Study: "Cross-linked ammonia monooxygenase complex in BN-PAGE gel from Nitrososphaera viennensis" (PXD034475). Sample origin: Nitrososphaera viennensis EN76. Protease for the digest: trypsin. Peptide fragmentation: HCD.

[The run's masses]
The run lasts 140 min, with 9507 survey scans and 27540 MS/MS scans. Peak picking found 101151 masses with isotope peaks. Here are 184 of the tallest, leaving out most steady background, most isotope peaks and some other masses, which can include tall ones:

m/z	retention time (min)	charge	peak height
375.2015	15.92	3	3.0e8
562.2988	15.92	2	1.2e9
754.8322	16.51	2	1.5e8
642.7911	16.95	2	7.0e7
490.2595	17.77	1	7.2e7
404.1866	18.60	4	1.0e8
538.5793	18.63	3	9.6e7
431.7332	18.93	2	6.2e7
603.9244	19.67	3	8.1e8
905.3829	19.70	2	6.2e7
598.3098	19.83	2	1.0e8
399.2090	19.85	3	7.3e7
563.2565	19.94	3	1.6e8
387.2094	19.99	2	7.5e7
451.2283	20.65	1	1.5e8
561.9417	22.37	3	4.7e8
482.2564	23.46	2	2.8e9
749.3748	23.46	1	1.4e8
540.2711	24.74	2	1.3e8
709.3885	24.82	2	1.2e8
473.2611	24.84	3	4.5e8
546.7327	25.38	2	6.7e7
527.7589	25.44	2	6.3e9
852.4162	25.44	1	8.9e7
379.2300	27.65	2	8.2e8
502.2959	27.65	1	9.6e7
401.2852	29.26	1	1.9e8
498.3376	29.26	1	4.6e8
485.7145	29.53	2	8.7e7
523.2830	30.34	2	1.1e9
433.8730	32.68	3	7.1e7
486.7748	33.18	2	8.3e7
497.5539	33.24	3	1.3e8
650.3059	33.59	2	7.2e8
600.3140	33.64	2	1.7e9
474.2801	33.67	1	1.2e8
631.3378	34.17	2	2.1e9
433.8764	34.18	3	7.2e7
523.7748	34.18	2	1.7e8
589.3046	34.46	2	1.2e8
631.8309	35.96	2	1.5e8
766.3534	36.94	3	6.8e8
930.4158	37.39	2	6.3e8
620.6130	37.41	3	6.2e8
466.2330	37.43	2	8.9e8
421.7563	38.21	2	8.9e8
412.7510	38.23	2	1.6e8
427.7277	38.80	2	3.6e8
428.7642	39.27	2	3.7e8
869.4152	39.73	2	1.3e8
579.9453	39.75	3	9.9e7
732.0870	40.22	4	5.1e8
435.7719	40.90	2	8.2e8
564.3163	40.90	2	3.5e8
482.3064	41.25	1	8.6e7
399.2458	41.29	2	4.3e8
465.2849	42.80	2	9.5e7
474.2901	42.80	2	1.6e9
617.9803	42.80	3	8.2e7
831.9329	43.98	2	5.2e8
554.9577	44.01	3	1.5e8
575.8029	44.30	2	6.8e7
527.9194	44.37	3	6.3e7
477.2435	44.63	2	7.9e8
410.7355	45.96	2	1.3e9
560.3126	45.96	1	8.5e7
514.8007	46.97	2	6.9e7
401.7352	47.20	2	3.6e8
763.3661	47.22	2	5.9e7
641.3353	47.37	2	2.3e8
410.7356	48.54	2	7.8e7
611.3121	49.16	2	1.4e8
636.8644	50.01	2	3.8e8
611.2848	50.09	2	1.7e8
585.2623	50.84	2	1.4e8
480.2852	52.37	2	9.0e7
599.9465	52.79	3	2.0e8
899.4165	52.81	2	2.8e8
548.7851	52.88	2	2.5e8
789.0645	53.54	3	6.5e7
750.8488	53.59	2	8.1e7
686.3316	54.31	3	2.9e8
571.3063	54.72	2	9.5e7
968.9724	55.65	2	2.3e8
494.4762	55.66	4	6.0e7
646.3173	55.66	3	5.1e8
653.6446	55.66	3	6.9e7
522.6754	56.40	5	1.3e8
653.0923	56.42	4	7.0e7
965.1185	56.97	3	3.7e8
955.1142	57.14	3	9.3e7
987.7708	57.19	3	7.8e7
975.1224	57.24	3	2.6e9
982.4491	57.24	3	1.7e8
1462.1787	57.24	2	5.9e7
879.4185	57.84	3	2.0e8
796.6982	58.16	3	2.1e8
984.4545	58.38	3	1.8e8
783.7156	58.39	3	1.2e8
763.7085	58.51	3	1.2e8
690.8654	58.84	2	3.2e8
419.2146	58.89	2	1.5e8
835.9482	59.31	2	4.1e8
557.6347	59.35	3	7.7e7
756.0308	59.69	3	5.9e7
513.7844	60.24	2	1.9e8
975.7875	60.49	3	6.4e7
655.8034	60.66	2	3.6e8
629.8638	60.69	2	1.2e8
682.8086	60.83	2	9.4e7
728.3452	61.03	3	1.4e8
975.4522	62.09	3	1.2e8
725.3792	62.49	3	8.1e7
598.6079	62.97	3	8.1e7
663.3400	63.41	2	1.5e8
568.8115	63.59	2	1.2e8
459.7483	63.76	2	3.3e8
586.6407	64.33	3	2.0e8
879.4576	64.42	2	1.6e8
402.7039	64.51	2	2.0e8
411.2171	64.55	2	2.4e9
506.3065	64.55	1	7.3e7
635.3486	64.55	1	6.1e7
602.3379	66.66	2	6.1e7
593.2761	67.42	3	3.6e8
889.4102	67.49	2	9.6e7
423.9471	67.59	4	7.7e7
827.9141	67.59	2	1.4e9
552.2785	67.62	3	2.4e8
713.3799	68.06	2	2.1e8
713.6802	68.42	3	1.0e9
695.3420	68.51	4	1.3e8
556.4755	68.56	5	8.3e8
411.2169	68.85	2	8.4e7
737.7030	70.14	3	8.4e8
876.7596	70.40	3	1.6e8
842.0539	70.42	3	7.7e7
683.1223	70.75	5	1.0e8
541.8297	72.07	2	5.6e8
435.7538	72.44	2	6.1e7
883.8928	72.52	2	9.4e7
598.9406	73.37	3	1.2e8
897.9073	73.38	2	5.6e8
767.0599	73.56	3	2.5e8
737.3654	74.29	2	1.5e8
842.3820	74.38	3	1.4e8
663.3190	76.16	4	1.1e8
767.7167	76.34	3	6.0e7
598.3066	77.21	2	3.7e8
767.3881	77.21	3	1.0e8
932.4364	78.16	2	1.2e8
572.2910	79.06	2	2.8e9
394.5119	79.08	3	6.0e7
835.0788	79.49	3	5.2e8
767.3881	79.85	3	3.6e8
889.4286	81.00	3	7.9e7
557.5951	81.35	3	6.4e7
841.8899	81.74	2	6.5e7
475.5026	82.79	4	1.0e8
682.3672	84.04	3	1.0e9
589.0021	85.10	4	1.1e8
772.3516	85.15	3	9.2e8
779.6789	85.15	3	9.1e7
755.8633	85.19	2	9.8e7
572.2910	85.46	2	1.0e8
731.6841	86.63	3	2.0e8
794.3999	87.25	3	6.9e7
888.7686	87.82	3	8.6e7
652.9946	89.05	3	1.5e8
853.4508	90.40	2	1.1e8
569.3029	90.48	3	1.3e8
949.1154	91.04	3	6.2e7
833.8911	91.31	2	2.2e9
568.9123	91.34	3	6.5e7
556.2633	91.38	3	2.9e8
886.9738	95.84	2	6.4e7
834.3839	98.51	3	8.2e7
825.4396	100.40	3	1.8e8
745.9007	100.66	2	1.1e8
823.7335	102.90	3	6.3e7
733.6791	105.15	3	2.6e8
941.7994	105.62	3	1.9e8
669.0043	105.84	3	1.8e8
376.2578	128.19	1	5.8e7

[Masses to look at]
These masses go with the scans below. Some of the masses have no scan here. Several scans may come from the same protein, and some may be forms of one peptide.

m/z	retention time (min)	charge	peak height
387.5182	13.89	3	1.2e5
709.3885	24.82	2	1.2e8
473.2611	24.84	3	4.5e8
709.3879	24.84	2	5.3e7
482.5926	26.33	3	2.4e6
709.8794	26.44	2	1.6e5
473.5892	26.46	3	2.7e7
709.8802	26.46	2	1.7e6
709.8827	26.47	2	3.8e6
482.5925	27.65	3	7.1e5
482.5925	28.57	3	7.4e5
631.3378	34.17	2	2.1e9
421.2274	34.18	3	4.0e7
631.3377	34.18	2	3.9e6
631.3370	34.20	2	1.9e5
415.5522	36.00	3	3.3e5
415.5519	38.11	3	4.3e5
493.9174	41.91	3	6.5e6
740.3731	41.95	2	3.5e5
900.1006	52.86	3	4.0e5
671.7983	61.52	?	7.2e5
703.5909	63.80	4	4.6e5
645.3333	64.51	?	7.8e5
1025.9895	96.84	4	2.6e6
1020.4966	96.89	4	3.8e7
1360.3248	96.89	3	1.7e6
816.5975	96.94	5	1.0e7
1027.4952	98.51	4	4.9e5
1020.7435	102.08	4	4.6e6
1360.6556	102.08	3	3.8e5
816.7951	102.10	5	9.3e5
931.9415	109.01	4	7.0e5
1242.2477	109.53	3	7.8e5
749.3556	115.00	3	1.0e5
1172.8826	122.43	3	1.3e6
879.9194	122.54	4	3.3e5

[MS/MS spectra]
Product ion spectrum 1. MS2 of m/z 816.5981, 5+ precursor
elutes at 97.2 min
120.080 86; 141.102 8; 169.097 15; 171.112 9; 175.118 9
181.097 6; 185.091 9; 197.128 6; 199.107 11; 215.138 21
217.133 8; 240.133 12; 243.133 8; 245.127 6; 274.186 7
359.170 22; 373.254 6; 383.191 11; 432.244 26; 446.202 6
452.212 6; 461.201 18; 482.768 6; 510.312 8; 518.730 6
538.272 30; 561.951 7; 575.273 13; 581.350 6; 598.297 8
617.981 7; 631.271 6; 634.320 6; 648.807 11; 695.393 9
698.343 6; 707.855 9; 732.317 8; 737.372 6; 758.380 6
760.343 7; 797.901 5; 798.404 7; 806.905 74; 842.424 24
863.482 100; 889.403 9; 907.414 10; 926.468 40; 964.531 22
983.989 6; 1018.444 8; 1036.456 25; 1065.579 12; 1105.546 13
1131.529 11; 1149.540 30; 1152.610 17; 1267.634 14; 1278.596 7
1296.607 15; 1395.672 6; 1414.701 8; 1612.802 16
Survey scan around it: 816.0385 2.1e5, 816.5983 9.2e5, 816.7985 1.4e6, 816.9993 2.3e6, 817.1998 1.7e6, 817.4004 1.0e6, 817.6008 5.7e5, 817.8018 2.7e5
Putative IDs:
1) EIGTSSGQFELFVTTANSPFNPAAPTFDSTTPANAHVVR, probability 0.99
From: Uncharacterized protein (NVIE_016740, A0A060HS03)
Interpreted peaks: {"175.118": "y1", "274.186": "y2", "373.254": "y3", "510.312": "y4", "581.350": "y5", "695.393": "y6", "863.482": "y8", "432.244": "y8^2", "964.531": "y9", "482.768": "y9^2", "1065.579": "y10", "1152.610": "y11", "1267.634": "y12", "634.320": "y12^2", "1414.701": "y13", "707.855": "y13^2", "758.380": "y14^2", "1612.802": "y15", "806.905": "y15^2", "538.272": "y15^3", "842.424": "y16^2", "561.951": "y16^3", "926.468": "y18^2", "617.981": "y18^3", "1105.546": "y21^2", "737.372": "y21^3", "243.133": "b2", "760.343": "b8", "907.414": "b9", "1036.456": "b10", "1149.540": "b11", "1296.607": "b12", "1395.672": "b13", "797.901": "y15-18^2", "383.191": "b4-18", "889.403": "b9-18", "1018.444": "b10-18", "1131.529": "b11-18", "1278.596": "b12-18", "215.138": "a2", "141.102": "int PA-28", "169.097": "int PA", "171.112": "int IG", "181.097": "int PT-18", "185.091": "int SP", "199.107": "int PT", "217.133": "int PF-28", "240.133": "int PAA", "245.127": "int PF", "359.170": "int PFN", "446.202": "int NSPF", "461.201": "int PTFD", "598.297": "int PFNPAA", "120.080": "Imm-F", "798.404": "y15-18^2 iso1"}

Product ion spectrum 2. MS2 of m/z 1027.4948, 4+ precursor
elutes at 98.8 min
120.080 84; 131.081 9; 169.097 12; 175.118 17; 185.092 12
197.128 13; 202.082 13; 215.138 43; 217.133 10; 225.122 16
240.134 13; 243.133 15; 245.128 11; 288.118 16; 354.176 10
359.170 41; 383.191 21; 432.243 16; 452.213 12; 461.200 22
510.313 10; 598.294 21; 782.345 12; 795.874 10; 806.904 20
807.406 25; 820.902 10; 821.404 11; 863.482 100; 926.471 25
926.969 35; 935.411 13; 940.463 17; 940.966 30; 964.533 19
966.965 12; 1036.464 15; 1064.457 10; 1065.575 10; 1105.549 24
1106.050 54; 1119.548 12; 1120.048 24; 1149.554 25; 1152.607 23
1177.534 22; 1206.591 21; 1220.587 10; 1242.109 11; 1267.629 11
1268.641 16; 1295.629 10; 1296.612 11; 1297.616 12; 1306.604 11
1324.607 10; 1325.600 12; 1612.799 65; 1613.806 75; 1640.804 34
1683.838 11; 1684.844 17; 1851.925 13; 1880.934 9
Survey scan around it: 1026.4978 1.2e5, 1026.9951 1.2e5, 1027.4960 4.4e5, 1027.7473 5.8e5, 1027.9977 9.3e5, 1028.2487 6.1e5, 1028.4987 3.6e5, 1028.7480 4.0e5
Putative IDs:
1) EIGTS[Formyl]SGQFELFVTTANSPFNPAAPTFDSTTPANAHVVR, probability 0.20
2) EIGTSS[Formyl]GQFELFVTTANSPFNPAAPTFDSTTPANAHVVR, probability 0.20
3) other, probability 0.60
From: Uncharacterized protein (NVIE_016740, A0A060HS03), if the peptide is right
Interpreted peaks for the leading candidate: {"175.118": "y1", "510.313": "y4", "863.482": "y8", "432.243": "y8^2", "964.533": "y9", "1065.575": "y10", "1152.607": "y11", "1267.629": "y12", "1612.799": "y15", "806.904": "y15^2", "1683.838": "y16", "1851.925": "y18", "926.471": "y18^2", "1105.549": "y21^2", "966.965": "y37^4", "243.133": "b2", "935.411": "b9", "1064.457": "b10", "1177.534": "b11", "1324.607": "b12", "225.122": "b2-18", "383.191": "b4-18", "215.138": "a2", "1296.612": "a12", "169.097": "int PA", "185.092": "int SP", "202.082": "int NS", "217.133": "int PF-28", "240.134": "int PAA", "245.128": "int PF", "354.176": "int NPAA", "359.170": "int PFN", "461.200": "int PTFD", "598.294": "int PFNPAA", "120.080": "Imm-F", "807.406": "y15^2 iso1", "926.969": "y18^2 iso1", "1106.050": "y21^2 iso1", "1268.641": "y12 iso1", "1297.616": "a12 iso1", "1325.600": "b12 iso1", "1613.806": "y15 iso1", "1684.844": "y16 iso1"}

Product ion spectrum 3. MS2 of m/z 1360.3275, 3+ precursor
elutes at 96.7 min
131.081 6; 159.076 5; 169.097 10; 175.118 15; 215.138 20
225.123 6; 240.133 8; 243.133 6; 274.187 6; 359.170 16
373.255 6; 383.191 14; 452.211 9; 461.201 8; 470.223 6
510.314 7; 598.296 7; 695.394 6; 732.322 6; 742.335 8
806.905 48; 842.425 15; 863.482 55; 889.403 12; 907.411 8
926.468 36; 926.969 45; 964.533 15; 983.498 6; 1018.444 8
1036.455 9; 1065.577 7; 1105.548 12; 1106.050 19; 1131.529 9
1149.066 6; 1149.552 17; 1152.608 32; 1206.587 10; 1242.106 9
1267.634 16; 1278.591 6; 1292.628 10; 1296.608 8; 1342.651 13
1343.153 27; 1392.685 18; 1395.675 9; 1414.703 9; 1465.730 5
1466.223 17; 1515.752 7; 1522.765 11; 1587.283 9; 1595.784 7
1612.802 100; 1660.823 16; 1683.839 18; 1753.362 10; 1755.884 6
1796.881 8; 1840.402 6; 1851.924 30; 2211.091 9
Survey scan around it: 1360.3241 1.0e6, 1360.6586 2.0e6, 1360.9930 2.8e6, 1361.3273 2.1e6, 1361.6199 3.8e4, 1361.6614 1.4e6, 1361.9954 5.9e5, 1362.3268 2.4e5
Same neutral mass as scan 1, in a different charge state and at about the same time. Recurring here: scan 1's y11, y12, y13, y15, y15^2, y16^2, y18^2 and y21^2.
Putative IDs:
1) EIGTSSGQFELFVTTANSPFNPAAPTFDSTTPANAHVVR, probability 0.99
From: Uncharacterized protein (NVIE_016740, A0A060HS03)
Interpreted peaks: {"175.118": "y1", "274.187": "y2", "373.255": "y3", "510.314": "y4", "695.394": "y6", "863.482": "y8", "964.533": "y9", "1065.577": "y10", "1152.608": "y11", "1267.634": "y12", "1414.703": "y13", "1515.752": "y14", "1612.802": "y15", "806.905": "y15^2", "1683.839": "y16", "842.425": "y16^2", "1851.924": "y18", "926.468": "y18^2", "983.498": "y19^2", "1105.548": "y21^2", "1149.066": "y22^2", "1342.651": "y26^2", "1465.730": "y28^2", "243.133": "b2", "907.411": "b9", "1036.455": "b10", "1296.608": "b12", "1395.675": "b13", "1595.784": "y15-17", "225.123": "b2-18", "383.191": "b4-18", "470.223": "b5-18", "742.335": "b8-18", "889.403": "b9-18", "1018.444": "b10-18", "1131.529": "b11-18", "1278.591": "b12-18", "215.138": "a2", "131.081": "int GT-28", "159.076": "int GT", "169.097": "int PA", "240.133": "int PAA", "359.170": "int PFN", "461.201": "int PTFD", "598.296": "int PFNPAA", "926.969": "y18^2 iso1", "1106.050": "y21^2 iso1", "1343.153": "y26^2 iso1", "1466.223": "y28^2 iso1"}

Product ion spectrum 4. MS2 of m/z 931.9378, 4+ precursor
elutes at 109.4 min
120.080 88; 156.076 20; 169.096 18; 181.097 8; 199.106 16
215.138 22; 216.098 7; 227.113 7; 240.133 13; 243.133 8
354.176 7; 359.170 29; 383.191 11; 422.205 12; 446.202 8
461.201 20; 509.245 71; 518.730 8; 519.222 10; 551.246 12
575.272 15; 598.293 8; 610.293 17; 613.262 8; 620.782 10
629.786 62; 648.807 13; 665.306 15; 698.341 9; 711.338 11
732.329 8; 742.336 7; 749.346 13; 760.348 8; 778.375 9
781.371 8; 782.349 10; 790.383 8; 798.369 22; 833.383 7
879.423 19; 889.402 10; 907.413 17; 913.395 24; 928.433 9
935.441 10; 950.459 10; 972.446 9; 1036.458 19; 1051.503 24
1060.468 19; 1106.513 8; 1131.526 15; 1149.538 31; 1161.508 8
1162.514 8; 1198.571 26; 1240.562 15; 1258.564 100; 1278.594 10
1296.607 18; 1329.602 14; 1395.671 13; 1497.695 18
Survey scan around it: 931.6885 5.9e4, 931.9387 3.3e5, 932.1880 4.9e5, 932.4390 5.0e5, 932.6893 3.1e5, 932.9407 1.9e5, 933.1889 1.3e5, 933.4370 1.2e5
Against scan 1, this peptide measures about 354.23 Da lighter. The peaks in common include scan 1's b2, b8, b9, b10, b11, b12 and b13. Shifted by that mass: that scan's y4 to 156.076 (y1 here), y5 to 227.113 (y2 here), y8 to 509.245 (y5 here), y9 to 610.293 (y6 here), y10 to 711.338 (y7 here).
Putative IDs:
1) EIGTSSGQFELFVTTANSPFNPAAPTFDSTTPANAH, probability 0.99
From: Uncharacterized protein (NVIE_016740, A0A060HS03)
Interpreted peaks: {"156.076": "y1", "227.113": "y2", "509.245": "y5", "610.293": "y6", "711.338": "y7", "798.369": "y8", "913.395": "y9", "1060.468": "y10", "1161.508": "y11", "1258.564": "y12", "629.786": "y12^2", "1329.602": "y13", "665.306": "y13^2", "1497.695": "y15", "749.346": "y15^2", "928.433": "y18^2", "243.133": "b2", "760.348": "b8", "907.413": "b9", "1036.458": "b10", "1149.538": "b11", "1296.607": "b12", "1395.671": "b13", "1240.562": "y12-18", "620.782": "y12-18^2", "383.191": "b4-18", "742.336": "b8-18", "889.402": "b9-18", "1131.526": "b11-18", "1278.594": "b12-18", "215.138": "a2", "879.423": "a9", "169.096": "int PA", "181.097": "int PT-18", "199.106": "int PT", "240.133": "int PAA", "354.176": "int NPAA", "359.170": "int PFN", "446.202": "int NSPF", "461.201": "int PTFD", "598.293": "int PFNPAA", "120.080": "Imm-F", "1162.514": "y11 iso1"}

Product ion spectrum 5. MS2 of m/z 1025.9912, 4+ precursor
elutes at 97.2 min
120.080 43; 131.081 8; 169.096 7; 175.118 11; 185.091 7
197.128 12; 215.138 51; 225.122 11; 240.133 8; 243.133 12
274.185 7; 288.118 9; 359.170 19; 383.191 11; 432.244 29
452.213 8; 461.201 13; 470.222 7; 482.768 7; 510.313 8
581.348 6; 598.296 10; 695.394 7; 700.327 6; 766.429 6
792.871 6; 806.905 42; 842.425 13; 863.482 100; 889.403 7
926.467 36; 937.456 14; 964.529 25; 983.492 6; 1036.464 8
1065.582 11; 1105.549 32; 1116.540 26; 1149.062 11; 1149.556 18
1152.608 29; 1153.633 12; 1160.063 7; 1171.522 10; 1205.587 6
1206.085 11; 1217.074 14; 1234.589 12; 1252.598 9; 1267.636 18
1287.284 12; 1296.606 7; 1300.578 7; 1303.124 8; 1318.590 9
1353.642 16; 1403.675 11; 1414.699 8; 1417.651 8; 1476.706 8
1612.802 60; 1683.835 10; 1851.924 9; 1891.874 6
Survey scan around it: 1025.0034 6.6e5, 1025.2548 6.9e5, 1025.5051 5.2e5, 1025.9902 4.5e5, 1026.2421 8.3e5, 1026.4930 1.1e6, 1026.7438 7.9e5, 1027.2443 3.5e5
Putative IDs: none found

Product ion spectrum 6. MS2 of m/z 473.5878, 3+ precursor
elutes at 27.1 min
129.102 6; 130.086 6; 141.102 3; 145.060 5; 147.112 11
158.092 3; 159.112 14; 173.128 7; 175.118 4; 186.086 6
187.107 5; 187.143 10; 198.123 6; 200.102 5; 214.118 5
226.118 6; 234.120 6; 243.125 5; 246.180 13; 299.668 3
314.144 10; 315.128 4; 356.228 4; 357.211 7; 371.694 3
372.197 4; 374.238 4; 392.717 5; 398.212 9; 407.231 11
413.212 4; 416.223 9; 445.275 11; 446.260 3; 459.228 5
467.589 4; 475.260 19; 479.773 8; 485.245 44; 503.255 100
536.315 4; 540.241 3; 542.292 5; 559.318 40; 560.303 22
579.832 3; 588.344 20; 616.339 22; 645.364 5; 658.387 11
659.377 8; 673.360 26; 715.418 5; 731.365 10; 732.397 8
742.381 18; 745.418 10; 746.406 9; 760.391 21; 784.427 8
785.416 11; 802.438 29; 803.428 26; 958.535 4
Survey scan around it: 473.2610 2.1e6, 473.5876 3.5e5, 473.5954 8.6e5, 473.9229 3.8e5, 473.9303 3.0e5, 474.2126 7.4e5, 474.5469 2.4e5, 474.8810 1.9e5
Putative IDs:
1) RGTTSLGSVN[Deamidated]AQVK, probability 0.50
2) RGTTSLGSVNAQVK picked at isotope +1, probability 0.45
From: Uncharacterized protein (NVIE_016740, A0A060HS03)
Interpreted peaks for the leading candidate: {"147.112": "y1", "246.180": "y2", "374.238": "y3", "445.275": "y4", "560.303": "y5", "746.406": "y7", "803.428": "y8", "158.092": "b3^2", "416.223": "b4", "503.255": "b5", "616.339": "b6", "673.360": "b7", "760.391": "b8", "129.102": "y1-18", "130.086": "y1-17", "356.228": "y3-18", "357.211": "y3-17", "785.416": "y8-18", "398.212": "b4-18", "200.102": "b4-17^2", "485.245": "b5-18", "243.125": "b5-18^2", "299.668": "b6-18^2", "742.381": "b8-18", "371.694": "b8-18^2", "475.260": "a5", "588.344": "a6", "645.364": "a7", "732.397": "a8", "467.589": "p-18^3", "145.060": "int GS", "159.112": "int SV-28", "187.107": "int SV", "315.128": "int N[Deamidated]AQ"}

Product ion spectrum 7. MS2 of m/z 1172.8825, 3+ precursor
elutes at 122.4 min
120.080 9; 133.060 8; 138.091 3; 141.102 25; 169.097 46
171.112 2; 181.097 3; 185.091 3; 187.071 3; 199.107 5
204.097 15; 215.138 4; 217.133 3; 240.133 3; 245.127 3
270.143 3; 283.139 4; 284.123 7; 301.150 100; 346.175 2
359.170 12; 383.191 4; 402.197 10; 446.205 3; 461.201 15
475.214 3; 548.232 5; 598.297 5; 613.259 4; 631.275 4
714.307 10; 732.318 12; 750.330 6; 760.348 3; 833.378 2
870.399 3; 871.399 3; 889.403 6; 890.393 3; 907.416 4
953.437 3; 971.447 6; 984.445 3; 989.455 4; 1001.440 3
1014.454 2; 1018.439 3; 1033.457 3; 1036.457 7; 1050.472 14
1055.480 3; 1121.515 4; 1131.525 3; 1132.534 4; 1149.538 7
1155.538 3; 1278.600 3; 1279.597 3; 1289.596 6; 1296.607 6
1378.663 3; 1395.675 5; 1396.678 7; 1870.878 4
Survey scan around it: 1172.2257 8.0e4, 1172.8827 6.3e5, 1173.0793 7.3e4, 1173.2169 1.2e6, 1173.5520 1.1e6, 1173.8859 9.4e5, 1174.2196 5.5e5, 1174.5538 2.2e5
Compared with scan 4, the neutral mass is about 208.10 Da lighter. Shared peaks include that scan's b8, b9, b10, b11, b12 and b13. Moved by the same mass: that scan's y5 to 301.150 (y3 here), y6 to 402.197 (y4 here), y12 to 1050.472 (y10 here), y13 to 1121.515 (y11 here), y15 to 1289.596 (y13 here).
Putative IDs:
1) EIGTSSGQFELFVTTANSPFNPAAPTFDSTTPAN, probability 0.90
From: Uncharacterized protein (NVIE_016740, A0A060HS03)
Interpreted peaks: {"133.060": "y1", "204.097": "y2", "301.150": "y3", "402.197": "y4", "1050.472": "y10", "1121.515": "y11", "1289.596": "y13", "760.348": "b8", "907.416": "b9", "1036.457": "b10", "1149.538": "b11", "1296.607": "b12", "1395.675": "b13", "187.071": "y2-17", "283.139": "y3-18", "284.123": "y3-17", "383.191": "b4-18", "889.403": "b9-18", "890.393": "b9-17", "1018.439": "b10-18", "1131.525": "b11-18", "1278.600": "b12-18", "215.138": "a2", "141.102": "int PA-28", "169.097": "int PA", "171.112": "int IG", "181.097": "int PT-18", "185.091": "int SP", "199.107": "int PT", "217.133": "int PF-28", "240.133": "int PAA", "245.127": "int PF", "270.143": "int APT", "346.175": "int PTF", "359.170": "int PFN", "446.205": "int NSPF", "461.201": "int PTFD", "548.232": "int PTFDS", "598.297": "int PFNPAA", "120.080": "Imm-F", "1132.534": "b11-18 iso1", "1279.597": "b12-18 iso1", "1396.678": "b13 iso1"}

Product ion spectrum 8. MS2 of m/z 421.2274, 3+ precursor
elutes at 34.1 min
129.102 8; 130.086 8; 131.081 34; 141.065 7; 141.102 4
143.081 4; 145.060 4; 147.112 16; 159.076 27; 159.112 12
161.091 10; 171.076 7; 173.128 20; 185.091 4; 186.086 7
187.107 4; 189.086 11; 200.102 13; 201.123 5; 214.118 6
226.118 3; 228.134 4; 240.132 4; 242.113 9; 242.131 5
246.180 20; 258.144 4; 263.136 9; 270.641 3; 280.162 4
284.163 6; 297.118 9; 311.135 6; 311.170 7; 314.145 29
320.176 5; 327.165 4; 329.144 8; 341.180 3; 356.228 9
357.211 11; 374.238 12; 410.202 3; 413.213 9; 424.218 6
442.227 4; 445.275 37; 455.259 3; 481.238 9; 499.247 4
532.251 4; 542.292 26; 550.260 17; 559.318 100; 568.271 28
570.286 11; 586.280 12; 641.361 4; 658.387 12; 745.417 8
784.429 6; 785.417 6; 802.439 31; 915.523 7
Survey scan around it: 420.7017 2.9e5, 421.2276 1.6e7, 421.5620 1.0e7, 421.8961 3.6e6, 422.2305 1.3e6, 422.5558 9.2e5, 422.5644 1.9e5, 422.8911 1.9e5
Putative IDs:
1) GTTSLGSVNAQVK, probability 0.99
From: Uncharacterized protein (NVIE_016740, A0A060HS03)
Interpreted peaks: {"147.112": "y1", "246.180": "y2", "374.238": "y3", "445.275": "y4", "559.318": "y5", "280.162": "y5^2", "658.387": "y6", "745.417": "y7", "802.439": "y8", "915.523": "y9", "159.076": "b2", "129.102": "y1-18", "130.086": "y1-17", "356.228": "y3-18", "357.211": "y3-17", "542.292": "y5-17", "641.361": "y6-17", "784.429": "y8-18", "785.417": "y8-17", "141.065": "b2-18", "242.113": "b3-18", "329.144": "b4-18", "442.227": "b5-18", "499.247": "b6-18", "586.280": "b7-18", "131.081": "a2", "145.060": "int GS", "159.112": "int SV-28", "161.091": "int TS-28", "171.076": "int TS-18", "173.128": "int SL-28", "186.086": "int NA", "187.107": "int SV", "189.086": "int TS", "200.102": "int AQ", "201.123": "int SL", "214.118": "int VN", "228.134": "int QV", "240.132": "int SLG-18", "258.144": "int SLG", "314.145": "int NAQ", "413.213": "int VNAQ"}

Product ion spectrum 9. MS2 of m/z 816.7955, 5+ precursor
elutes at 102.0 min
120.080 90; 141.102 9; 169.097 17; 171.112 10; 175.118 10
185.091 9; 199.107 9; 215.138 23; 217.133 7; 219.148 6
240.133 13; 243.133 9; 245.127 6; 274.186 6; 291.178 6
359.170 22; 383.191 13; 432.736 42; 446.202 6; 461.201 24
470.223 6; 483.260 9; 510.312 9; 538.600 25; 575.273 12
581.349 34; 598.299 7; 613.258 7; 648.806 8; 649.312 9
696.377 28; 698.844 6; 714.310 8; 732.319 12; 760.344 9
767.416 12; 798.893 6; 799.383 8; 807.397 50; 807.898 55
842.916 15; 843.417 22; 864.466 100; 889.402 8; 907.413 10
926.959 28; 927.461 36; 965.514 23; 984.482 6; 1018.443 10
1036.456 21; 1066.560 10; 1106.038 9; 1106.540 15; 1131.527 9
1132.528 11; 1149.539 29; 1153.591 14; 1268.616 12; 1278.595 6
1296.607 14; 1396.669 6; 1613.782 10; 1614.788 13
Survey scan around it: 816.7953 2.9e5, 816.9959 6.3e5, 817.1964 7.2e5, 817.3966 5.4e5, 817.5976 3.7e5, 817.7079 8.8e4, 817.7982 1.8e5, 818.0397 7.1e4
Compared with scan 3, the neutral mass is about 0.98 Da heavier. Recurring here: scan 3's b2, b9, b10, b12, y1, y2 and y4. Moved by the same mass: scan 3's y6 to 696.377, y8 to 864.466, y9 to 965.514, y10 to 1066.560, y11 to 1153.591.
Putative IDs:
1) EIGTSSGQFELFVTTANSPFNPAAPTFDSTTPAN[Deamidated]AHVVR, probability 0.99
From: Uncharacterized protein (NVIE_016740, A0A060HS03)
Interpreted peaks: {"175.118": "y1", "274.186": "y2", "510.312": "y4", "581.349": "y5", "291.178": "y5^2", "696.377": "y6", "767.416": "y7", "864.466": "y8", "432.736": "y8^2", "965.514": "y9", "483.260": "y9^2", "1066.560": "y10", "1153.591": "y11", "1268.616": "y12", "1613.782": "y15", "807.397": "y15^2", "538.600": "y15^3", "842.916": "y16^2", "926.959": "y18^2", "1106.038": "y21^2", "243.133": "b2", "760.344": "b8", "907.413": "b9", "1036.456": "b10", "1149.539": "b11", "1296.607": "b12", "383.191": "b4-18", "470.223": "b5-18", "889.402": "b9-18", "1018.443": "b10-18", "1131.527": "b11-18", "1278.595": "b12-18", "215.138": "a2", "141.102": "int PA-28", "169.097": "int PA", "171.112": "int IG", "185.091": "int SP", "199.107": "int PT", "217.133": "int PF-28", "240.133": "int PAA", "245.127": "int PF", "359.170": "int PFN", "446.202": "int NSPF", "461.201": "int PTFD", "598.299": "int PFNPAA", "120.080": "Imm-F", "807.898": "y15^2 iso1", "843.417": "y16^2 iso1", "927.461": "y18^2 iso1", "1106.540": "y21^2 iso1", "1132.528": "b11-18 iso1", "1614.788": "y15 iso1"}

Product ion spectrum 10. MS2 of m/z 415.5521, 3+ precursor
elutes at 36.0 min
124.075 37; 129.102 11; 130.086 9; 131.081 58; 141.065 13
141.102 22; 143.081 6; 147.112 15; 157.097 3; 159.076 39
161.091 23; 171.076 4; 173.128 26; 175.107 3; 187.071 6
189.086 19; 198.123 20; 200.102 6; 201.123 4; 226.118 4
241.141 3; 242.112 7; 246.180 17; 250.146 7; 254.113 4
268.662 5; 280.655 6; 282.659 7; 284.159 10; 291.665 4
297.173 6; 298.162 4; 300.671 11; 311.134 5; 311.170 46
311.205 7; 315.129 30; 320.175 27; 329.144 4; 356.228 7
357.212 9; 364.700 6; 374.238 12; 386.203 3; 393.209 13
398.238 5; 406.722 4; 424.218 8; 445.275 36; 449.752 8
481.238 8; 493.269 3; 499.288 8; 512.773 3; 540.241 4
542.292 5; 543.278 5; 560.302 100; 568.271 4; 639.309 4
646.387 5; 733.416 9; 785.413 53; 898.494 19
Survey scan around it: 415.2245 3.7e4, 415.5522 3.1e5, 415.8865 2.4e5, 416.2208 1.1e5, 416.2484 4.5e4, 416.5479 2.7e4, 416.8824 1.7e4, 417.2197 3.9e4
Compared with scan 8, the neutral mass is about 17.03 Da lighter. Recurring here: scan 8's b2, y1, y2, y3 and y4. Moved by the same mass: that scan's y5 to 542.292, y8 to 785.413, y9 to 898.494.
Putative IDs:
1) GTTSLGSVN[Ammonia-loss]AQVK, probability 0.70
2) other, probability 0.30
From: Uncharacterized protein (NVIE_016740, A0A060HS03), if the peptide is right
Interpreted peaks: {"147.112": "y1", "246.180": "y2", "374.238": "y3", "445.275": "y4", "542.292": "y5", "364.700": "y7^2", "785.413": "y8", "393.209": "y8^2", "898.494": "y9", "449.752": "y9^2", "493.269": "y10^2", "159.076": "b2", "129.102": "y1-18", "130.086": "y1-17", "356.228": "y3-18", "357.212": "y3-17", "141.065": "b2-18", "242.112": "b3-18", "329.144": "b4-18", "131.081": "a2"}

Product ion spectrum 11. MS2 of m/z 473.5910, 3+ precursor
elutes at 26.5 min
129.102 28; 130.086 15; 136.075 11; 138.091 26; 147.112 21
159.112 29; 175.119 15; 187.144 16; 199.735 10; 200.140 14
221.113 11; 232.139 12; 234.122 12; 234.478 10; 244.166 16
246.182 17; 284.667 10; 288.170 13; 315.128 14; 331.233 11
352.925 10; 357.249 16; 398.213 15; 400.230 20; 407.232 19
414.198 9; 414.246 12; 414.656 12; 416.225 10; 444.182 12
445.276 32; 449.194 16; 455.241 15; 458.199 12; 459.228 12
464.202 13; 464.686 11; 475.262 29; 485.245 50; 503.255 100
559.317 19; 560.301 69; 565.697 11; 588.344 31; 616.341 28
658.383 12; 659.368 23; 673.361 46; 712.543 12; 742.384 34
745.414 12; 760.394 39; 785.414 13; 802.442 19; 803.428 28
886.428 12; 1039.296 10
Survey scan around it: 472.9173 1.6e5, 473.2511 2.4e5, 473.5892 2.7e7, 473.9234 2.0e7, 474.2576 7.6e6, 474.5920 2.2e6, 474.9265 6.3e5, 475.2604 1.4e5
Compared with scan 8, this peptide measures about 157.09 Da heavier. Shared peaks include scan 8's y1, y2 and y4.
Putative IDs:
1) RGTTSLGSVN[Deamidated]AQVK, probability 0.95
From: Uncharacterized protein (NVIE_016740, A0A060HS03)
Interpreted peaks: {"147.112": "y1", "246.182": "y2", "445.276": "y4", "560.301": "y5", "659.368": "y6", "803.428": "y8", "416.225": "b4", "503.255": "b5", "616.341": "b6", "673.361": "b7", "760.394": "b8", "129.102": "y1-18", "130.086": "y1-17", "785.414": "y8-18", "398.213": "b4-18", "485.245": "b5-18", "742.384": "b8-18", "475.262": "a5", "588.344": "a6", "315.128": "int N[Deamidated]AQ", "414.198": "int VN[Deamidated]AQ"}

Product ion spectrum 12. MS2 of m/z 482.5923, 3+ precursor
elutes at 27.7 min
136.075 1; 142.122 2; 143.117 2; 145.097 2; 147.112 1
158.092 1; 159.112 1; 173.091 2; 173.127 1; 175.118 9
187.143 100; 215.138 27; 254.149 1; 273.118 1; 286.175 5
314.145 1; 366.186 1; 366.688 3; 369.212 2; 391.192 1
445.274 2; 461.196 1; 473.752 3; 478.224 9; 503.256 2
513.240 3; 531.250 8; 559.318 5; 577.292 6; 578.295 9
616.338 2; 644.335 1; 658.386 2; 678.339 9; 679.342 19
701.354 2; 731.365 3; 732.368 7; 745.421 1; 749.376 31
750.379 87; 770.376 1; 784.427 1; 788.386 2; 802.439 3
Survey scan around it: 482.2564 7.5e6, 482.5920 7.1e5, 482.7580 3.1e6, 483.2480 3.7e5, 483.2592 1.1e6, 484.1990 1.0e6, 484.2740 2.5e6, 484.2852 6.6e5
Putative IDs:
1) RGTTS[Formyl]LGSVNAQVK, probability 0.20
2) RGTT[Formyl]SLGSVNAQVK, probability 0.10
3) RGT[Formyl]TSLGSVNAQVK, probability 0.05
4) other, probability 0.65
From: Uncharacterized protein (NVIE_016740, A0A060HS03), if the peptide is right
Interpreted peaks for the leading candidate: {"147.112": "y1", "445.274": "y4", "559.318": "y5", "658.386": "y6", "745.421": "y7", "802.439": "y8", "158.092": "b3^2", "531.250": "b5", "644.335": "b6", "701.354": "b7", "788.386": "b8", "784.427": "y8-18", "513.240": "b5-18", "770.376": "b8-18", "503.256": "a5", "616.338": "a6"}

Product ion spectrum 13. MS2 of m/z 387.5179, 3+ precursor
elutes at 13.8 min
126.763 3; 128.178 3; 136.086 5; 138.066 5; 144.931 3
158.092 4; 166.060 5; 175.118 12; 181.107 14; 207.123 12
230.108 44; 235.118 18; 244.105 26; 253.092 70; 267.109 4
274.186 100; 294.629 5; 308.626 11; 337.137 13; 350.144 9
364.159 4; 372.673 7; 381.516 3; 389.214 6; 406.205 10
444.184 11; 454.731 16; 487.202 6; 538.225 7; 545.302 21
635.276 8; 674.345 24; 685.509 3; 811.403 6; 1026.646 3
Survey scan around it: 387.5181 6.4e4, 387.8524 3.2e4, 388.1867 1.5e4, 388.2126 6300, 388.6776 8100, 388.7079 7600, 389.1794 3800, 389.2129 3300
Putative IDs:
1) HDPHEGVDVR, probability 0.99
From: Putative tRNA methyltransferase complex GCD14 subunit (NVIE_025600, A0A060HNW9)
Interpreted peaks: {"175.118": "y1", "274.186": "y2", "389.214": "y3", "545.302": "y5", "674.345": "y6", "811.403": "y7", "406.205": "y7^2", "454.731": "y8^2", "253.092": "b2", "350.144": "b3", "487.202": "b4", "244.105": "b4^2", "308.626": "b5^2", "337.137": "b6^2", "444.184": "b8^2", "158.092": "y1-17", "381.516": "p-18^3", "207.123": "int PH-28", "235.118": "int PH", "267.109": "int HE", "364.159": "int PHE", "635.276": "int PHEGVD"}

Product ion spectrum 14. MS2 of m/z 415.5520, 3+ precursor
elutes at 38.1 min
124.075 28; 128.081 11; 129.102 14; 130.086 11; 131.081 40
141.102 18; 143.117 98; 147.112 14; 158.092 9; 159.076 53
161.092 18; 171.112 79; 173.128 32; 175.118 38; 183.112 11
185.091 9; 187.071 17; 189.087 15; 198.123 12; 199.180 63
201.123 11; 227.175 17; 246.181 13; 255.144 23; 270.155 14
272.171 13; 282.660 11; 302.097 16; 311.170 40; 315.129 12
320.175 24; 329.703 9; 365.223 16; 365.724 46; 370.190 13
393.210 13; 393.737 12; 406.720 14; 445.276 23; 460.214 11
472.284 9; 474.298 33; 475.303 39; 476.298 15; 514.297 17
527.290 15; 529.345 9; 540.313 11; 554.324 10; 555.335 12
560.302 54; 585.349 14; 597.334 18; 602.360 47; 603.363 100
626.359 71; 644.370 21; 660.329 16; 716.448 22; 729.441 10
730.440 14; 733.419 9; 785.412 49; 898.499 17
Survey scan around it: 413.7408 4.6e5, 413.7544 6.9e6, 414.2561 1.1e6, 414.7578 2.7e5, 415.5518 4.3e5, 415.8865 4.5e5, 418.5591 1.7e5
Putative IDs:
1) GTTSLGSVN[Ammonia-loss]AQVK, probability 0.35
2) other, probability 0.65
From: Uncharacterized protein (NVIE_016740, A0A060HS03), if the peptide is right
Interpreted peaks: {"147.112": "y1", "246.181": "y2", "445.276": "y4", "785.412": "y8", "393.210": "y8^2", "898.499": "y9", "159.076": "b2", "129.102": "y1-18", "130.086": "y1-17", "131.081": "a2"}

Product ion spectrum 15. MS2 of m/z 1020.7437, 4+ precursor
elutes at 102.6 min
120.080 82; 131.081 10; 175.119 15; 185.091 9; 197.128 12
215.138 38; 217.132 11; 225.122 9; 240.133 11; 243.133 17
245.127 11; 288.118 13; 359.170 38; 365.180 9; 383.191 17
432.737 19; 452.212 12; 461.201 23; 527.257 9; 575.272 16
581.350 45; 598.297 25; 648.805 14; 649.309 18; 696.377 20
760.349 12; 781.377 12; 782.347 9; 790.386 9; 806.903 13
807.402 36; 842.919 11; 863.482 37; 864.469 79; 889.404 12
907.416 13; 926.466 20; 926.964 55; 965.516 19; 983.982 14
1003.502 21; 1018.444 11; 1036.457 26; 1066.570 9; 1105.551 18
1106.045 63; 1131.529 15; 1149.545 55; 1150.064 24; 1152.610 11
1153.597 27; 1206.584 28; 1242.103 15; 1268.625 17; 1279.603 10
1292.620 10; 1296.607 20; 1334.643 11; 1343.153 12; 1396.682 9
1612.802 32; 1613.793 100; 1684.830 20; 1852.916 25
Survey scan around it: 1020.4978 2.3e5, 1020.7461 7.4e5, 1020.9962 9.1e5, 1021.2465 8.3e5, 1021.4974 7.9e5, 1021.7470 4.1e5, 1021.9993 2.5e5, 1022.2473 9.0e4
The same neutral mass as scan 9, at another charge. The peaks in common include scan 9's y10, y11, y12, y15, y15^2, y16^2, y18^2 and y21^2.
Putative IDs:
1) EIGTSSGQFELFVTTANSPFNPAAPTFDSTTPAN[Deamidated]AHVVR, probability 0.98
From: Uncharacterized protein (NVIE_016740, A0A060HS03)
Interpreted peaks: {"175.119": "y1", "581.350": "y5", "696.377": "y6", "864.469": "y8", "432.737": "y8^2", "965.516": "y9", "1066.570": "y10", "1153.597": "y11", "1268.625": "y12", "1613.793": "y15", "807.402": "y15^2", "1684.830": "y16", "842.919": "y16^2", "1852.916": "y18", "926.964": "y18^2", "983.982": "y19^2", "1106.045": "y21^2", "1206.584": "y23^2", "1242.103": "y24^2", "1292.620": "y25^2", "1343.153": "y26^2", "243.133": "b2", "575.272": "b6", "760.349": "b8", "907.416": "b9", "1036.457": "b10", "1149.545": "b11", "1296.607": "b12", "1334.643": "y26-17^2", "225.122": "b2-18", "383.191": "b4-18", "889.404": "b9-18", "1018.444": "b10-18", "1131.529": "b11-18", "215.138": "a2", "185.091": "int SP", "217.132": "int PF-28", "240.133": "int PAA", "245.127": "int PF", "359.170": "int PFN", "461.201": "int PTFD", "598.297": "int PFNPAA", "120.080": "Imm-F"}

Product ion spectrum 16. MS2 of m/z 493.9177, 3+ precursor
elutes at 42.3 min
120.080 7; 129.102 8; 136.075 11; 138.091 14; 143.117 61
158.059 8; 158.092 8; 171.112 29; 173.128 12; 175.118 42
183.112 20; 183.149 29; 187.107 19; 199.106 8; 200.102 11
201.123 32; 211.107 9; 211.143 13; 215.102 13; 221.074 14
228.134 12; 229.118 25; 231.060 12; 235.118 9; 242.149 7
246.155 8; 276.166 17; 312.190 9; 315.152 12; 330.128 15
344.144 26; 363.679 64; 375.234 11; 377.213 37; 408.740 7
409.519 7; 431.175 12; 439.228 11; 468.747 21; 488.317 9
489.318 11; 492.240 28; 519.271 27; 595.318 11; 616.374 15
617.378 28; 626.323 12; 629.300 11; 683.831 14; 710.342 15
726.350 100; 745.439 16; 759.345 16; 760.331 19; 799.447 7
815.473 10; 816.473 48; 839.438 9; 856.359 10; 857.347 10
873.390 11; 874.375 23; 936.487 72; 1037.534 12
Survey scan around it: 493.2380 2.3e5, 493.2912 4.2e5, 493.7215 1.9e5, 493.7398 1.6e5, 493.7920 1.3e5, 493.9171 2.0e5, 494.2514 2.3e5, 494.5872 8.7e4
Putative IDs:
1) IDDVTPIPHDTTR, probability 0.99
From: Small ribosomal subunit protein uS11 (rps11p, A0A060HQE8)
Interpreted peaks: {"175.118": "y1", "276.166": "y2", "377.213": "y3", "492.240": "y4", "629.300": "y5", "315.152": "y5^2", "726.350": "y6", "363.679": "y6^2", "839.438": "y7", "936.487": "y8", "468.747": "y8^2", "1037.534": "y9", "519.271": "y9^2", "626.323": "y11^2", "683.831": "y12^2", "229.118": "b2", "344.144": "b3", "158.092": "y1-17", "211.107": "b2-18", "201.123": "a2", "171.112": "int TP-28", "183.149": "int PI-28", "187.107": "int DV-28", "199.106": "int TP", "211.143": "int PI", "215.102": "int DV", "231.060": "int DD", "235.118": "int PH", "312.190": "int TPI", "330.128": "int DDV", "431.175": "int DDVT"}

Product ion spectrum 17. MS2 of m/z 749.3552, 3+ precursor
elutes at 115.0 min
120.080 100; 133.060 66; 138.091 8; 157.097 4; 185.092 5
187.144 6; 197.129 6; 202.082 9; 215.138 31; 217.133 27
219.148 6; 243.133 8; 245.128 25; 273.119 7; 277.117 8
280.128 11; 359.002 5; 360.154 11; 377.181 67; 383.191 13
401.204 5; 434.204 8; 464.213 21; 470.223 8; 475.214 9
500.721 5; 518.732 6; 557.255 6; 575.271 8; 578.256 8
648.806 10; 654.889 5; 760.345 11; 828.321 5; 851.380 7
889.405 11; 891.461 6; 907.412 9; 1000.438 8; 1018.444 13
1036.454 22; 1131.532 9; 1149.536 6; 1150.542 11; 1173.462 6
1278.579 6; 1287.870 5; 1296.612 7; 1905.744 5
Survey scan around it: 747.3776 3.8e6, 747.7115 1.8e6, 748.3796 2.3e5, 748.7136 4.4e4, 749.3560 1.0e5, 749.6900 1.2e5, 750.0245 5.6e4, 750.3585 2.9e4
Relative to scan 7, this peptide measures about 1270.58 Da lighter. Shared peaks include scan 7's b8, b9, b10, b11, b12 and y1.
Putative IDs:
1) EIGTSSGQFELFVTTANSPFN, probability 0.99
From: Uncharacterized protein (NVIE_016740, A0A060HS03)
Interpreted peaks: {"133.060": "y1", "280.128": "y2", "377.181": "y3", "464.213": "y4", "578.256": "y5", "851.380": "y8", "243.133": "b2", "401.204": "b4", "575.271": "b6", "760.345": "b8", "907.412": "b9", "1036.454": "b10", "1149.536": "b11", "1296.612": "b12", "360.154": "y3-17", "383.191": "b4-18", "470.223": "b5-18", "557.255": "b6-18", "889.405": "b9-18", "1018.444": "b10-18", "1131.532": "b11-18", "215.138": "a2", "157.097": "int SP-28", "185.092": "int SP", "202.082": "int NS", "217.133": "int PF-28", "245.128": "int PF", "273.119": "int SGQ", "277.117": "int FE", "120.080": "Imm-F"}

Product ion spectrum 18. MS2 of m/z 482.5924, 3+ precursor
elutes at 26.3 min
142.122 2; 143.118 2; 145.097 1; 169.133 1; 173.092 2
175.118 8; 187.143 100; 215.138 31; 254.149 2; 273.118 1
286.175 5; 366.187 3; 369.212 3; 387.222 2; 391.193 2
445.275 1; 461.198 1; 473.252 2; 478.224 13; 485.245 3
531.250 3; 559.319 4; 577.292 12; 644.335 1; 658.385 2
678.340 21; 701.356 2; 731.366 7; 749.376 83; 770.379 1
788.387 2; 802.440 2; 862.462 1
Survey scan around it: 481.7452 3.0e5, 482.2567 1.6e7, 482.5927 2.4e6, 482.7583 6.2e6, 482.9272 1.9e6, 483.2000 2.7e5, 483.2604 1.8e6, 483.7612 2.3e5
Putative IDs:
1) RGTTS[Formyl]LGSVNAQVK, probability 0.20
2) RGTT[Formyl]SLGSVNAQVK, probability 0.10
3) RGT[Formyl]TSLGSVNAQVK, probability 0.10
4) other, probability 0.60
From: Uncharacterized protein (NVIE_016740, A0A060HS03), if the peptide is right
Interpreted peaks for the leading candidate: {"445.275": "y4", "559.319": "y5", "658.385": "y6", "802.440": "y8", "531.250": "b5", "644.335": "b6", "701.356": "b7", "788.387": "b8", "770.379": "b8-18"}

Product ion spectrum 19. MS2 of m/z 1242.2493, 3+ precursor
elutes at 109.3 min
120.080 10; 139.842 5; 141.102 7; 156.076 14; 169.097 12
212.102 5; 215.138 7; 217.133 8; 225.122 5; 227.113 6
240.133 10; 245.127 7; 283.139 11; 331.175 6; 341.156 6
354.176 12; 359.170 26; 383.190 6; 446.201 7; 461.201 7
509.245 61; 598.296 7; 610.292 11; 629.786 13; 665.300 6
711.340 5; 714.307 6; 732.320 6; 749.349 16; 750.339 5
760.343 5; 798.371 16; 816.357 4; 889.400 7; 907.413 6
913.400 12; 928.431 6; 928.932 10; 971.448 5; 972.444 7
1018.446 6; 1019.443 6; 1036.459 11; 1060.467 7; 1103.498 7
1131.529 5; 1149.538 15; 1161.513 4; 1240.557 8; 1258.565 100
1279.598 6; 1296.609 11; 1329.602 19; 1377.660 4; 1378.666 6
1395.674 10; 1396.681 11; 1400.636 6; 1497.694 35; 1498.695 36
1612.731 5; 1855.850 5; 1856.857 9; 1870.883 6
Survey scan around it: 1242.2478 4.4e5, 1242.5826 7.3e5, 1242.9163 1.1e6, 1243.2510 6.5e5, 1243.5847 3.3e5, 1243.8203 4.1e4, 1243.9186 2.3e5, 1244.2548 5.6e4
Same neutral mass as scan 4, in a different charge state and at about the same time. Shared peaks include that scan's y11, y12, y12^2, y13, y13^2, y15, y15^2 and y18^2.
Putative IDs:
1) EIGTSSGQFELFVTTANSPFNPAAPTFDSTTPANAH, probability 0.99
From: Uncharacterized protein (NVIE_016740, A0A060HS03)
Interpreted peaks: {"156.076": "y1", "227.113": "y2", "341.156": "y3", "509.245": "y5", "610.292": "y6", "711.340": "y7", "798.371": "y8", "913.400": "y9", "1060.467": "y10", "1161.513": "y11", "1258.565": "y12", "629.786": "y12^2", "1329.602": "y13", "665.300": "y13^2", "1400.636": "y14", "1497.694": "y15", "749.349": "y15^2", "1855.850": "y18", "928.431": "y18^2", "760.343": "b8", "907.413": "b9", "1036.459": "b10", "1149.538": "b11", "1296.609": "b12", "1395.674": "b13", "1240.557": "y12-18", "225.122": "b2-18", "383.190": "b4-18", "889.400": "b9-18", "1018.446": "b10-18", "1131.529": "b11-18", "1377.660": "b13-18", "215.138": "a2", "141.102": "int PA-28", "169.097": "int PA", "212.102": "int NP", "217.133": "int PF-28", "240.133": "int PAA", "245.127": "int PF", "283.139": "int NPA", "354.176": "int NPAA", "359.170": "int PFN", "446.201": "int NSPF", "461.201": "int PTFD", "598.296": "int PFNPAA", "120.080": "Imm-F", "928.932": "y18^2 iso1", "1019.443": "b10-18 iso1", "1378.666": "b13-18 iso1", "1396.681": "b13 iso1", "1498.695": "y15 iso1", "1856.857": "y18 iso1"}

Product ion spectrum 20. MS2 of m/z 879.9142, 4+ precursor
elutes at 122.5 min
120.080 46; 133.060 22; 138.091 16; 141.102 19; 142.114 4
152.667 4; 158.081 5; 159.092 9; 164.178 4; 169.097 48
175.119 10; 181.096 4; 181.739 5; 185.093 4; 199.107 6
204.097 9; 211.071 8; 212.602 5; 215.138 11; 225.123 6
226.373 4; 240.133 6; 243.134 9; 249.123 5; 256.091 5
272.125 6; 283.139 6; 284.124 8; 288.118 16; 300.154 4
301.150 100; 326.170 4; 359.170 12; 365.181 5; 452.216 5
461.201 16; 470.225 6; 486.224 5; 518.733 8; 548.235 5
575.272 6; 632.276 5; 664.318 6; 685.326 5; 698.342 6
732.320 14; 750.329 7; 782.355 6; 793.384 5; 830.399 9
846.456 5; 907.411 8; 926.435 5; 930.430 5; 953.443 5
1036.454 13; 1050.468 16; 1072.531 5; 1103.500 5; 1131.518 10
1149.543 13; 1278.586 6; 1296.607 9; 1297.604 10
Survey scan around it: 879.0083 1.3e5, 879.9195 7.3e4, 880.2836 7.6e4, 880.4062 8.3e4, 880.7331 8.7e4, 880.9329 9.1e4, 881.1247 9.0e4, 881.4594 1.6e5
The same neutral mass as scan 7, in a different charge state and at about the same time. Shared peaks include scan 7's b9, b10, b11, b12, y1, y2, y3 and y10.
Putative IDs:
1) EIGTSSGQFELFVTTANSPFNPAAPTFDSTTPAN, probability 0.90
From: Uncharacterized protein (NVIE_016740, A0A060HS03)
Interpreted peaks: {"133.060": "y1", "204.097": "y2", "301.150": "y3", "1050.468": "y10", "243.134": "b2", "300.154": "b3", "575.272": "b6", "907.411": "b9", "1036.454": "b10", "1149.543": "b11", "1296.607": "b12", "283.139": "y3-18", "284.124": "y3-17", "1103.500": "y11-18", "225.123": "b2-18", "470.225": "b5-18", "1131.518": "b11-18", "1278.586": "b12-18", "215.138": "a2", "141.102": "int PA-28", "169.097": "int PA", "181.096": "int PT-18", "185.093": "int SP", "199.107": "int PT", "240.133": "int PAA", "249.123": "int TF", "359.170": "int PFN", "461.201": "int PTFD", "548.235": "int PTFDS", "120.080": "Imm-F", "1297.604": "b12 iso1"}

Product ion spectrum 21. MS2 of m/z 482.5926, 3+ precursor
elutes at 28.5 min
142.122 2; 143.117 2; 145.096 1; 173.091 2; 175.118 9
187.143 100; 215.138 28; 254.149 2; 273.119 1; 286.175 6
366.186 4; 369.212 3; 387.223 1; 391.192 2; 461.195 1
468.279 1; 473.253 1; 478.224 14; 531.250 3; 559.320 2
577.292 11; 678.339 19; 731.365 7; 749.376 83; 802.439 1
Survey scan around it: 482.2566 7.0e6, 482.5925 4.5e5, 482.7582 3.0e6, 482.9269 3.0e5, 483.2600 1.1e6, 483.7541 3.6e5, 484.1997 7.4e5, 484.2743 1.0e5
Putative IDs: not identified

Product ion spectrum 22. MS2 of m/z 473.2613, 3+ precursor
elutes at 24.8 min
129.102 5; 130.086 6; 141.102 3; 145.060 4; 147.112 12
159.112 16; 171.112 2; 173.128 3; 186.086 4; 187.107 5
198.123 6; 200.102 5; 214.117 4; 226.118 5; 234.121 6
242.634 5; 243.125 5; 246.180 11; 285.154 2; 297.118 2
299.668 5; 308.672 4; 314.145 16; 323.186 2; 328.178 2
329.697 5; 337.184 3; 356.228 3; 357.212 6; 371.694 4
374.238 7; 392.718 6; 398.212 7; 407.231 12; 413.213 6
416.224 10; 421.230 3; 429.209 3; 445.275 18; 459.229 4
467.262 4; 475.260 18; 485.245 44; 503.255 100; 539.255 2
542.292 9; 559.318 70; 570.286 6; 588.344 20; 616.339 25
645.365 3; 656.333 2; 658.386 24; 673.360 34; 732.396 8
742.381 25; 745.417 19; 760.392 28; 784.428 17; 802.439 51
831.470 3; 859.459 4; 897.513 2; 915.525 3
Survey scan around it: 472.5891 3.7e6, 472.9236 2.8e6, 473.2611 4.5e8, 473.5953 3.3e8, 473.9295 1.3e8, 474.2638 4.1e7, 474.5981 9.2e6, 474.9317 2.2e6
Against scan 11, the neutral mass is about 0.99 Da lighter. Shared peaks include scan 11's b4, b5, b6, b7, b8, y1, y2 and y4. Shifted by that mass: scan 11's y5 to 559.318, y6 to 658.386, y8 to 802.439.
Putative IDs:
1) RGTTSLGSVNAQVK, probability 0.99
From: Uncharacterized protein (NVIE_016740, A0A060HS03)
Interpreted peaks: {"147.112": "y1", "246.180": "y2", "374.238": "y3", "445.275": "y4", "559.318": "y5", "658.386": "y6", "329.697": "y6^2", "745.417": "y7", "802.439": "y8", "915.525": "y9", "416.224": "b4", "503.255": "b5", "616.339": "b6", "308.672": "b6^2", "673.360": "b7", "337.184": "b7^2", "760.392": "b8", "859.459": "b9", "129.102": "y1-18", "130.086": "y1-17", "356.228": "y3-18", "357.212": "y3-17", "542.292": "y5-17", "784.428": "y8-18", "392.718": "y8-18^2", "897.513": "y9-18", "398.212": "b4-18", "200.102": "b4-17^2", "485.245": "b5-18", "243.125": "b5-18^2", "299.668": "b6-18^2", "656.333": "b7-17", "328.178": "b7-18^2", "742.381": "b8-18", "371.694": "b8-18^2", "421.230": "b9-18^2", "475.260": "a5", "588.344": "a6", "645.365": "a7", "732.396": "a8", "831.470": "a9", "467.262": "p-18^3", "145.060": "int GS", "159.112": "int SV-28", "171.112": "int LG", "186.086": "int NA", "187.107": "int SV", "214.117": "int VN", "285.154": "int VNA", "314.145": "int NAQ", "413.213": "int VNAQ"}

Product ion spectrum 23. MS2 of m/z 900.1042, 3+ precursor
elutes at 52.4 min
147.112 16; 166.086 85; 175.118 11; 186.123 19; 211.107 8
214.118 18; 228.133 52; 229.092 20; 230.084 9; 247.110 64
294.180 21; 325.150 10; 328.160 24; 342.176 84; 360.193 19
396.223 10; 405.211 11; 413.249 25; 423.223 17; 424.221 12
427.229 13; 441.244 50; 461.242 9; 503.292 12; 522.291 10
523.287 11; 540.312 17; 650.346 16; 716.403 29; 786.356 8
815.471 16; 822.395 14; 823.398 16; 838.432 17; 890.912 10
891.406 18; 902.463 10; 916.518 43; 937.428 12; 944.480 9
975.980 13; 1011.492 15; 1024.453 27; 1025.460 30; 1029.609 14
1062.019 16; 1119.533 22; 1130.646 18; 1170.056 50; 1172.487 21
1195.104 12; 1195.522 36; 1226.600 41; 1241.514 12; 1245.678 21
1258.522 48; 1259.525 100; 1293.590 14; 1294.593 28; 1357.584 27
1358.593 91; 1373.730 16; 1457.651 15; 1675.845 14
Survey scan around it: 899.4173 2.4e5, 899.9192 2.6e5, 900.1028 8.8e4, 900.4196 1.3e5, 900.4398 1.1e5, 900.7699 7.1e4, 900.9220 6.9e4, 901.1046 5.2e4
Putative IDs:
1) VM[Oxidation]ITDTAM[Oxidation]QGGSTQDTITVNVEAKR, probability 0.99
From: Uncharacterized protein (NVIE_016740, A0A060HS03)
Interpreted peaks: {"175.118": "y1", "503.292": "y4", "716.403": "y6", "815.471": "y7", "916.518": "y8", "1029.609": "y9", "1130.646": "y10", "1245.678": "y11", "1373.730": "y12", "1675.845": "y16", "838.432": "y16^2", "902.463": "y17^2", "975.980": "y18^2", "1011.492": "y19^2", "1062.019": "y20^2", "1119.533": "y21^2", "1170.056": "y22^2", "1226.600": "y23^2", "247.110": "b2", "360.193": "b3", "461.242": "b4"}

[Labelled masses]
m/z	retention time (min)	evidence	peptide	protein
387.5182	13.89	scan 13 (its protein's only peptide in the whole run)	HDPHEGVDVR	Putative tRNA methyltransferase complex GCD14 subunit (A0A060HNW9) (rests on one peptide)
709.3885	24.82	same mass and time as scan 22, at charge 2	RGTTSLGSVNAQVK	Uncharacterized protein (A0A060HS03)
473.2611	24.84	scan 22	RGTTSLGSVNAQVK	Uncharacterized protein (A0A060HS03)
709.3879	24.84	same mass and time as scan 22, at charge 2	RGTTSLGSVNAQVK	Uncharacterized protein (A0A060HS03)
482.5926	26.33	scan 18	RGTTS[Formyl]LGSVNAQVK (only a guess)	Uncharacterized protein (A0A060HS03), if the peptide is right
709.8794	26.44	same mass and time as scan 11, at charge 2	RGTTSLGSVN[Deamidated]AQVK	Uncharacterized protein (A0A060HS03)
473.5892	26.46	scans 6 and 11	RGTTSLGSVN[Deamidated]AQVK	Uncharacterized protein (A0A060HS03)
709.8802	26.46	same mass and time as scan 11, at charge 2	RGTTSLGSVN[Deamidated]AQVK	Uncharacterized protein (A0A060HS03)
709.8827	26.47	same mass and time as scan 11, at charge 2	RGTTSLGSVN[Deamidated]AQVK	Uncharacterized protein (A0A060HS03)
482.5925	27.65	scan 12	RGTTS[Formyl]LGSVNAQVK (only a guess)	Uncharacterized protein (A0A060HS03), if the peptide is right
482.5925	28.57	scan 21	unlabelled	-
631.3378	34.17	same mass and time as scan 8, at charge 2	GTTSLGSVNAQVK	Uncharacterized protein (A0A060HS03)
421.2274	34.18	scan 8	GTTSLGSVNAQVK	Uncharacterized protein (A0A060HS03)
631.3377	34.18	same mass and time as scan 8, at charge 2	GTTSLGSVNAQVK	Uncharacterized protein (A0A060HS03)
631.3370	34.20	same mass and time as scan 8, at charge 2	GTTSLGSVNAQVK	Uncharacterized protein (A0A060HS03)
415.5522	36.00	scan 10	GTTSLGSVN[Ammonia-loss]AQVK (uncertain)	Uncharacterized protein (A0A060HS03), if the peptide is right
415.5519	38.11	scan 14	GTTSLGSVN[Ammonia-loss]AQVK (only a guess)	Uncharacterized protein (A0A060HS03), if the peptide is right
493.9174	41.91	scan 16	IDDVTPIPHDTTR	rps11p
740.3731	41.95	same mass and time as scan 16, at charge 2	IDDVTPIPHDTTR	rps11p
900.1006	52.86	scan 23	VM[Oxidation]ITDTAM[Oxidation]QGGSTQDTITVNVEAKR	Uncharacterized protein (A0A060HS03)
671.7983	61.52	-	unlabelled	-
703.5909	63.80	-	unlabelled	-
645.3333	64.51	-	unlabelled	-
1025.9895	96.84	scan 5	unlabelled	-
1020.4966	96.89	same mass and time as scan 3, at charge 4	EIGTSSGQFELFVTTANSPFNPAAPTFDSTTPANAHVVR	Uncharacterized protein (A0A060HS03)
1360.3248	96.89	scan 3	EIGTSSGQFELFVTTANSPFNPAAPTFDSTTPANAHVVR	Uncharacterized protein (A0A060HS03)
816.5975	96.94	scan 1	EIGTSSGQFELFVTTANSPFNPAAPTFDSTTPANAHVVR	Uncharacterized protein (A0A060HS03)
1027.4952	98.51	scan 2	EIGTS[Formyl]SGQFELFVTTANSPFNPAAPTFDSTTPANAHVVR (only a guess)	Uncharacterized protein (A0A060HS03), if the peptide is right
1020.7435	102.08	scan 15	EIGTSSGQFELFVTTANSPFNPAAPTFDSTTPAN[Deamidated]AHVVR	Uncharacterized protein (A0A060HS03)
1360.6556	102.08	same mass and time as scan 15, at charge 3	EIGTSSGQFELFVTTANSPFNPAAPTFDSTTPAN[Deamidated]AHVVR	Uncharacterized protein (A0A060HS03)
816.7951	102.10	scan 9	EIGTSSGQFELFVTTANSPFNPAAPTFDSTTPAN[Deamidated]AHVVR	Uncharacterized protein (A0A060HS03)
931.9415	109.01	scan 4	EIGTSSGQFELFVTTANSPFNPAAPTFDSTTPANAH	Uncharacterized protein (A0A060HS03)
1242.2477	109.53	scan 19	EIGTSSGQFELFVTTANSPFNPAAPTFDSTTPANAH	Uncharacterized protein (A0A060HS03)
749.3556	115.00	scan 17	EIGTSSGQFELFVTTANSPFN	Uncharacterized protein (A0A060HS03)
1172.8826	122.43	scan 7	EIGTSSGQFELFVTTANSPFNPAAPTFDSTTPAN	Uncharacterized protein (A0A060HS03)
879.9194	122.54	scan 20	EIGTSSGQFELFVTTANSPFNPAAPTFDSTTPAN	Uncharacterized protein (A0A060HS03)

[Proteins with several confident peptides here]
- Scans 1, 3, 4, 6, 7, 8, 9, 11, 15, 17, 19, 20, 22 and 23: 7 peptides of Uncharacterized protein (NVIE_016740, A0A060HS03). These scans cover residues 64-140 of its 1202 residues. Scans 2, 10, 12, 14 and 18 may belong here too.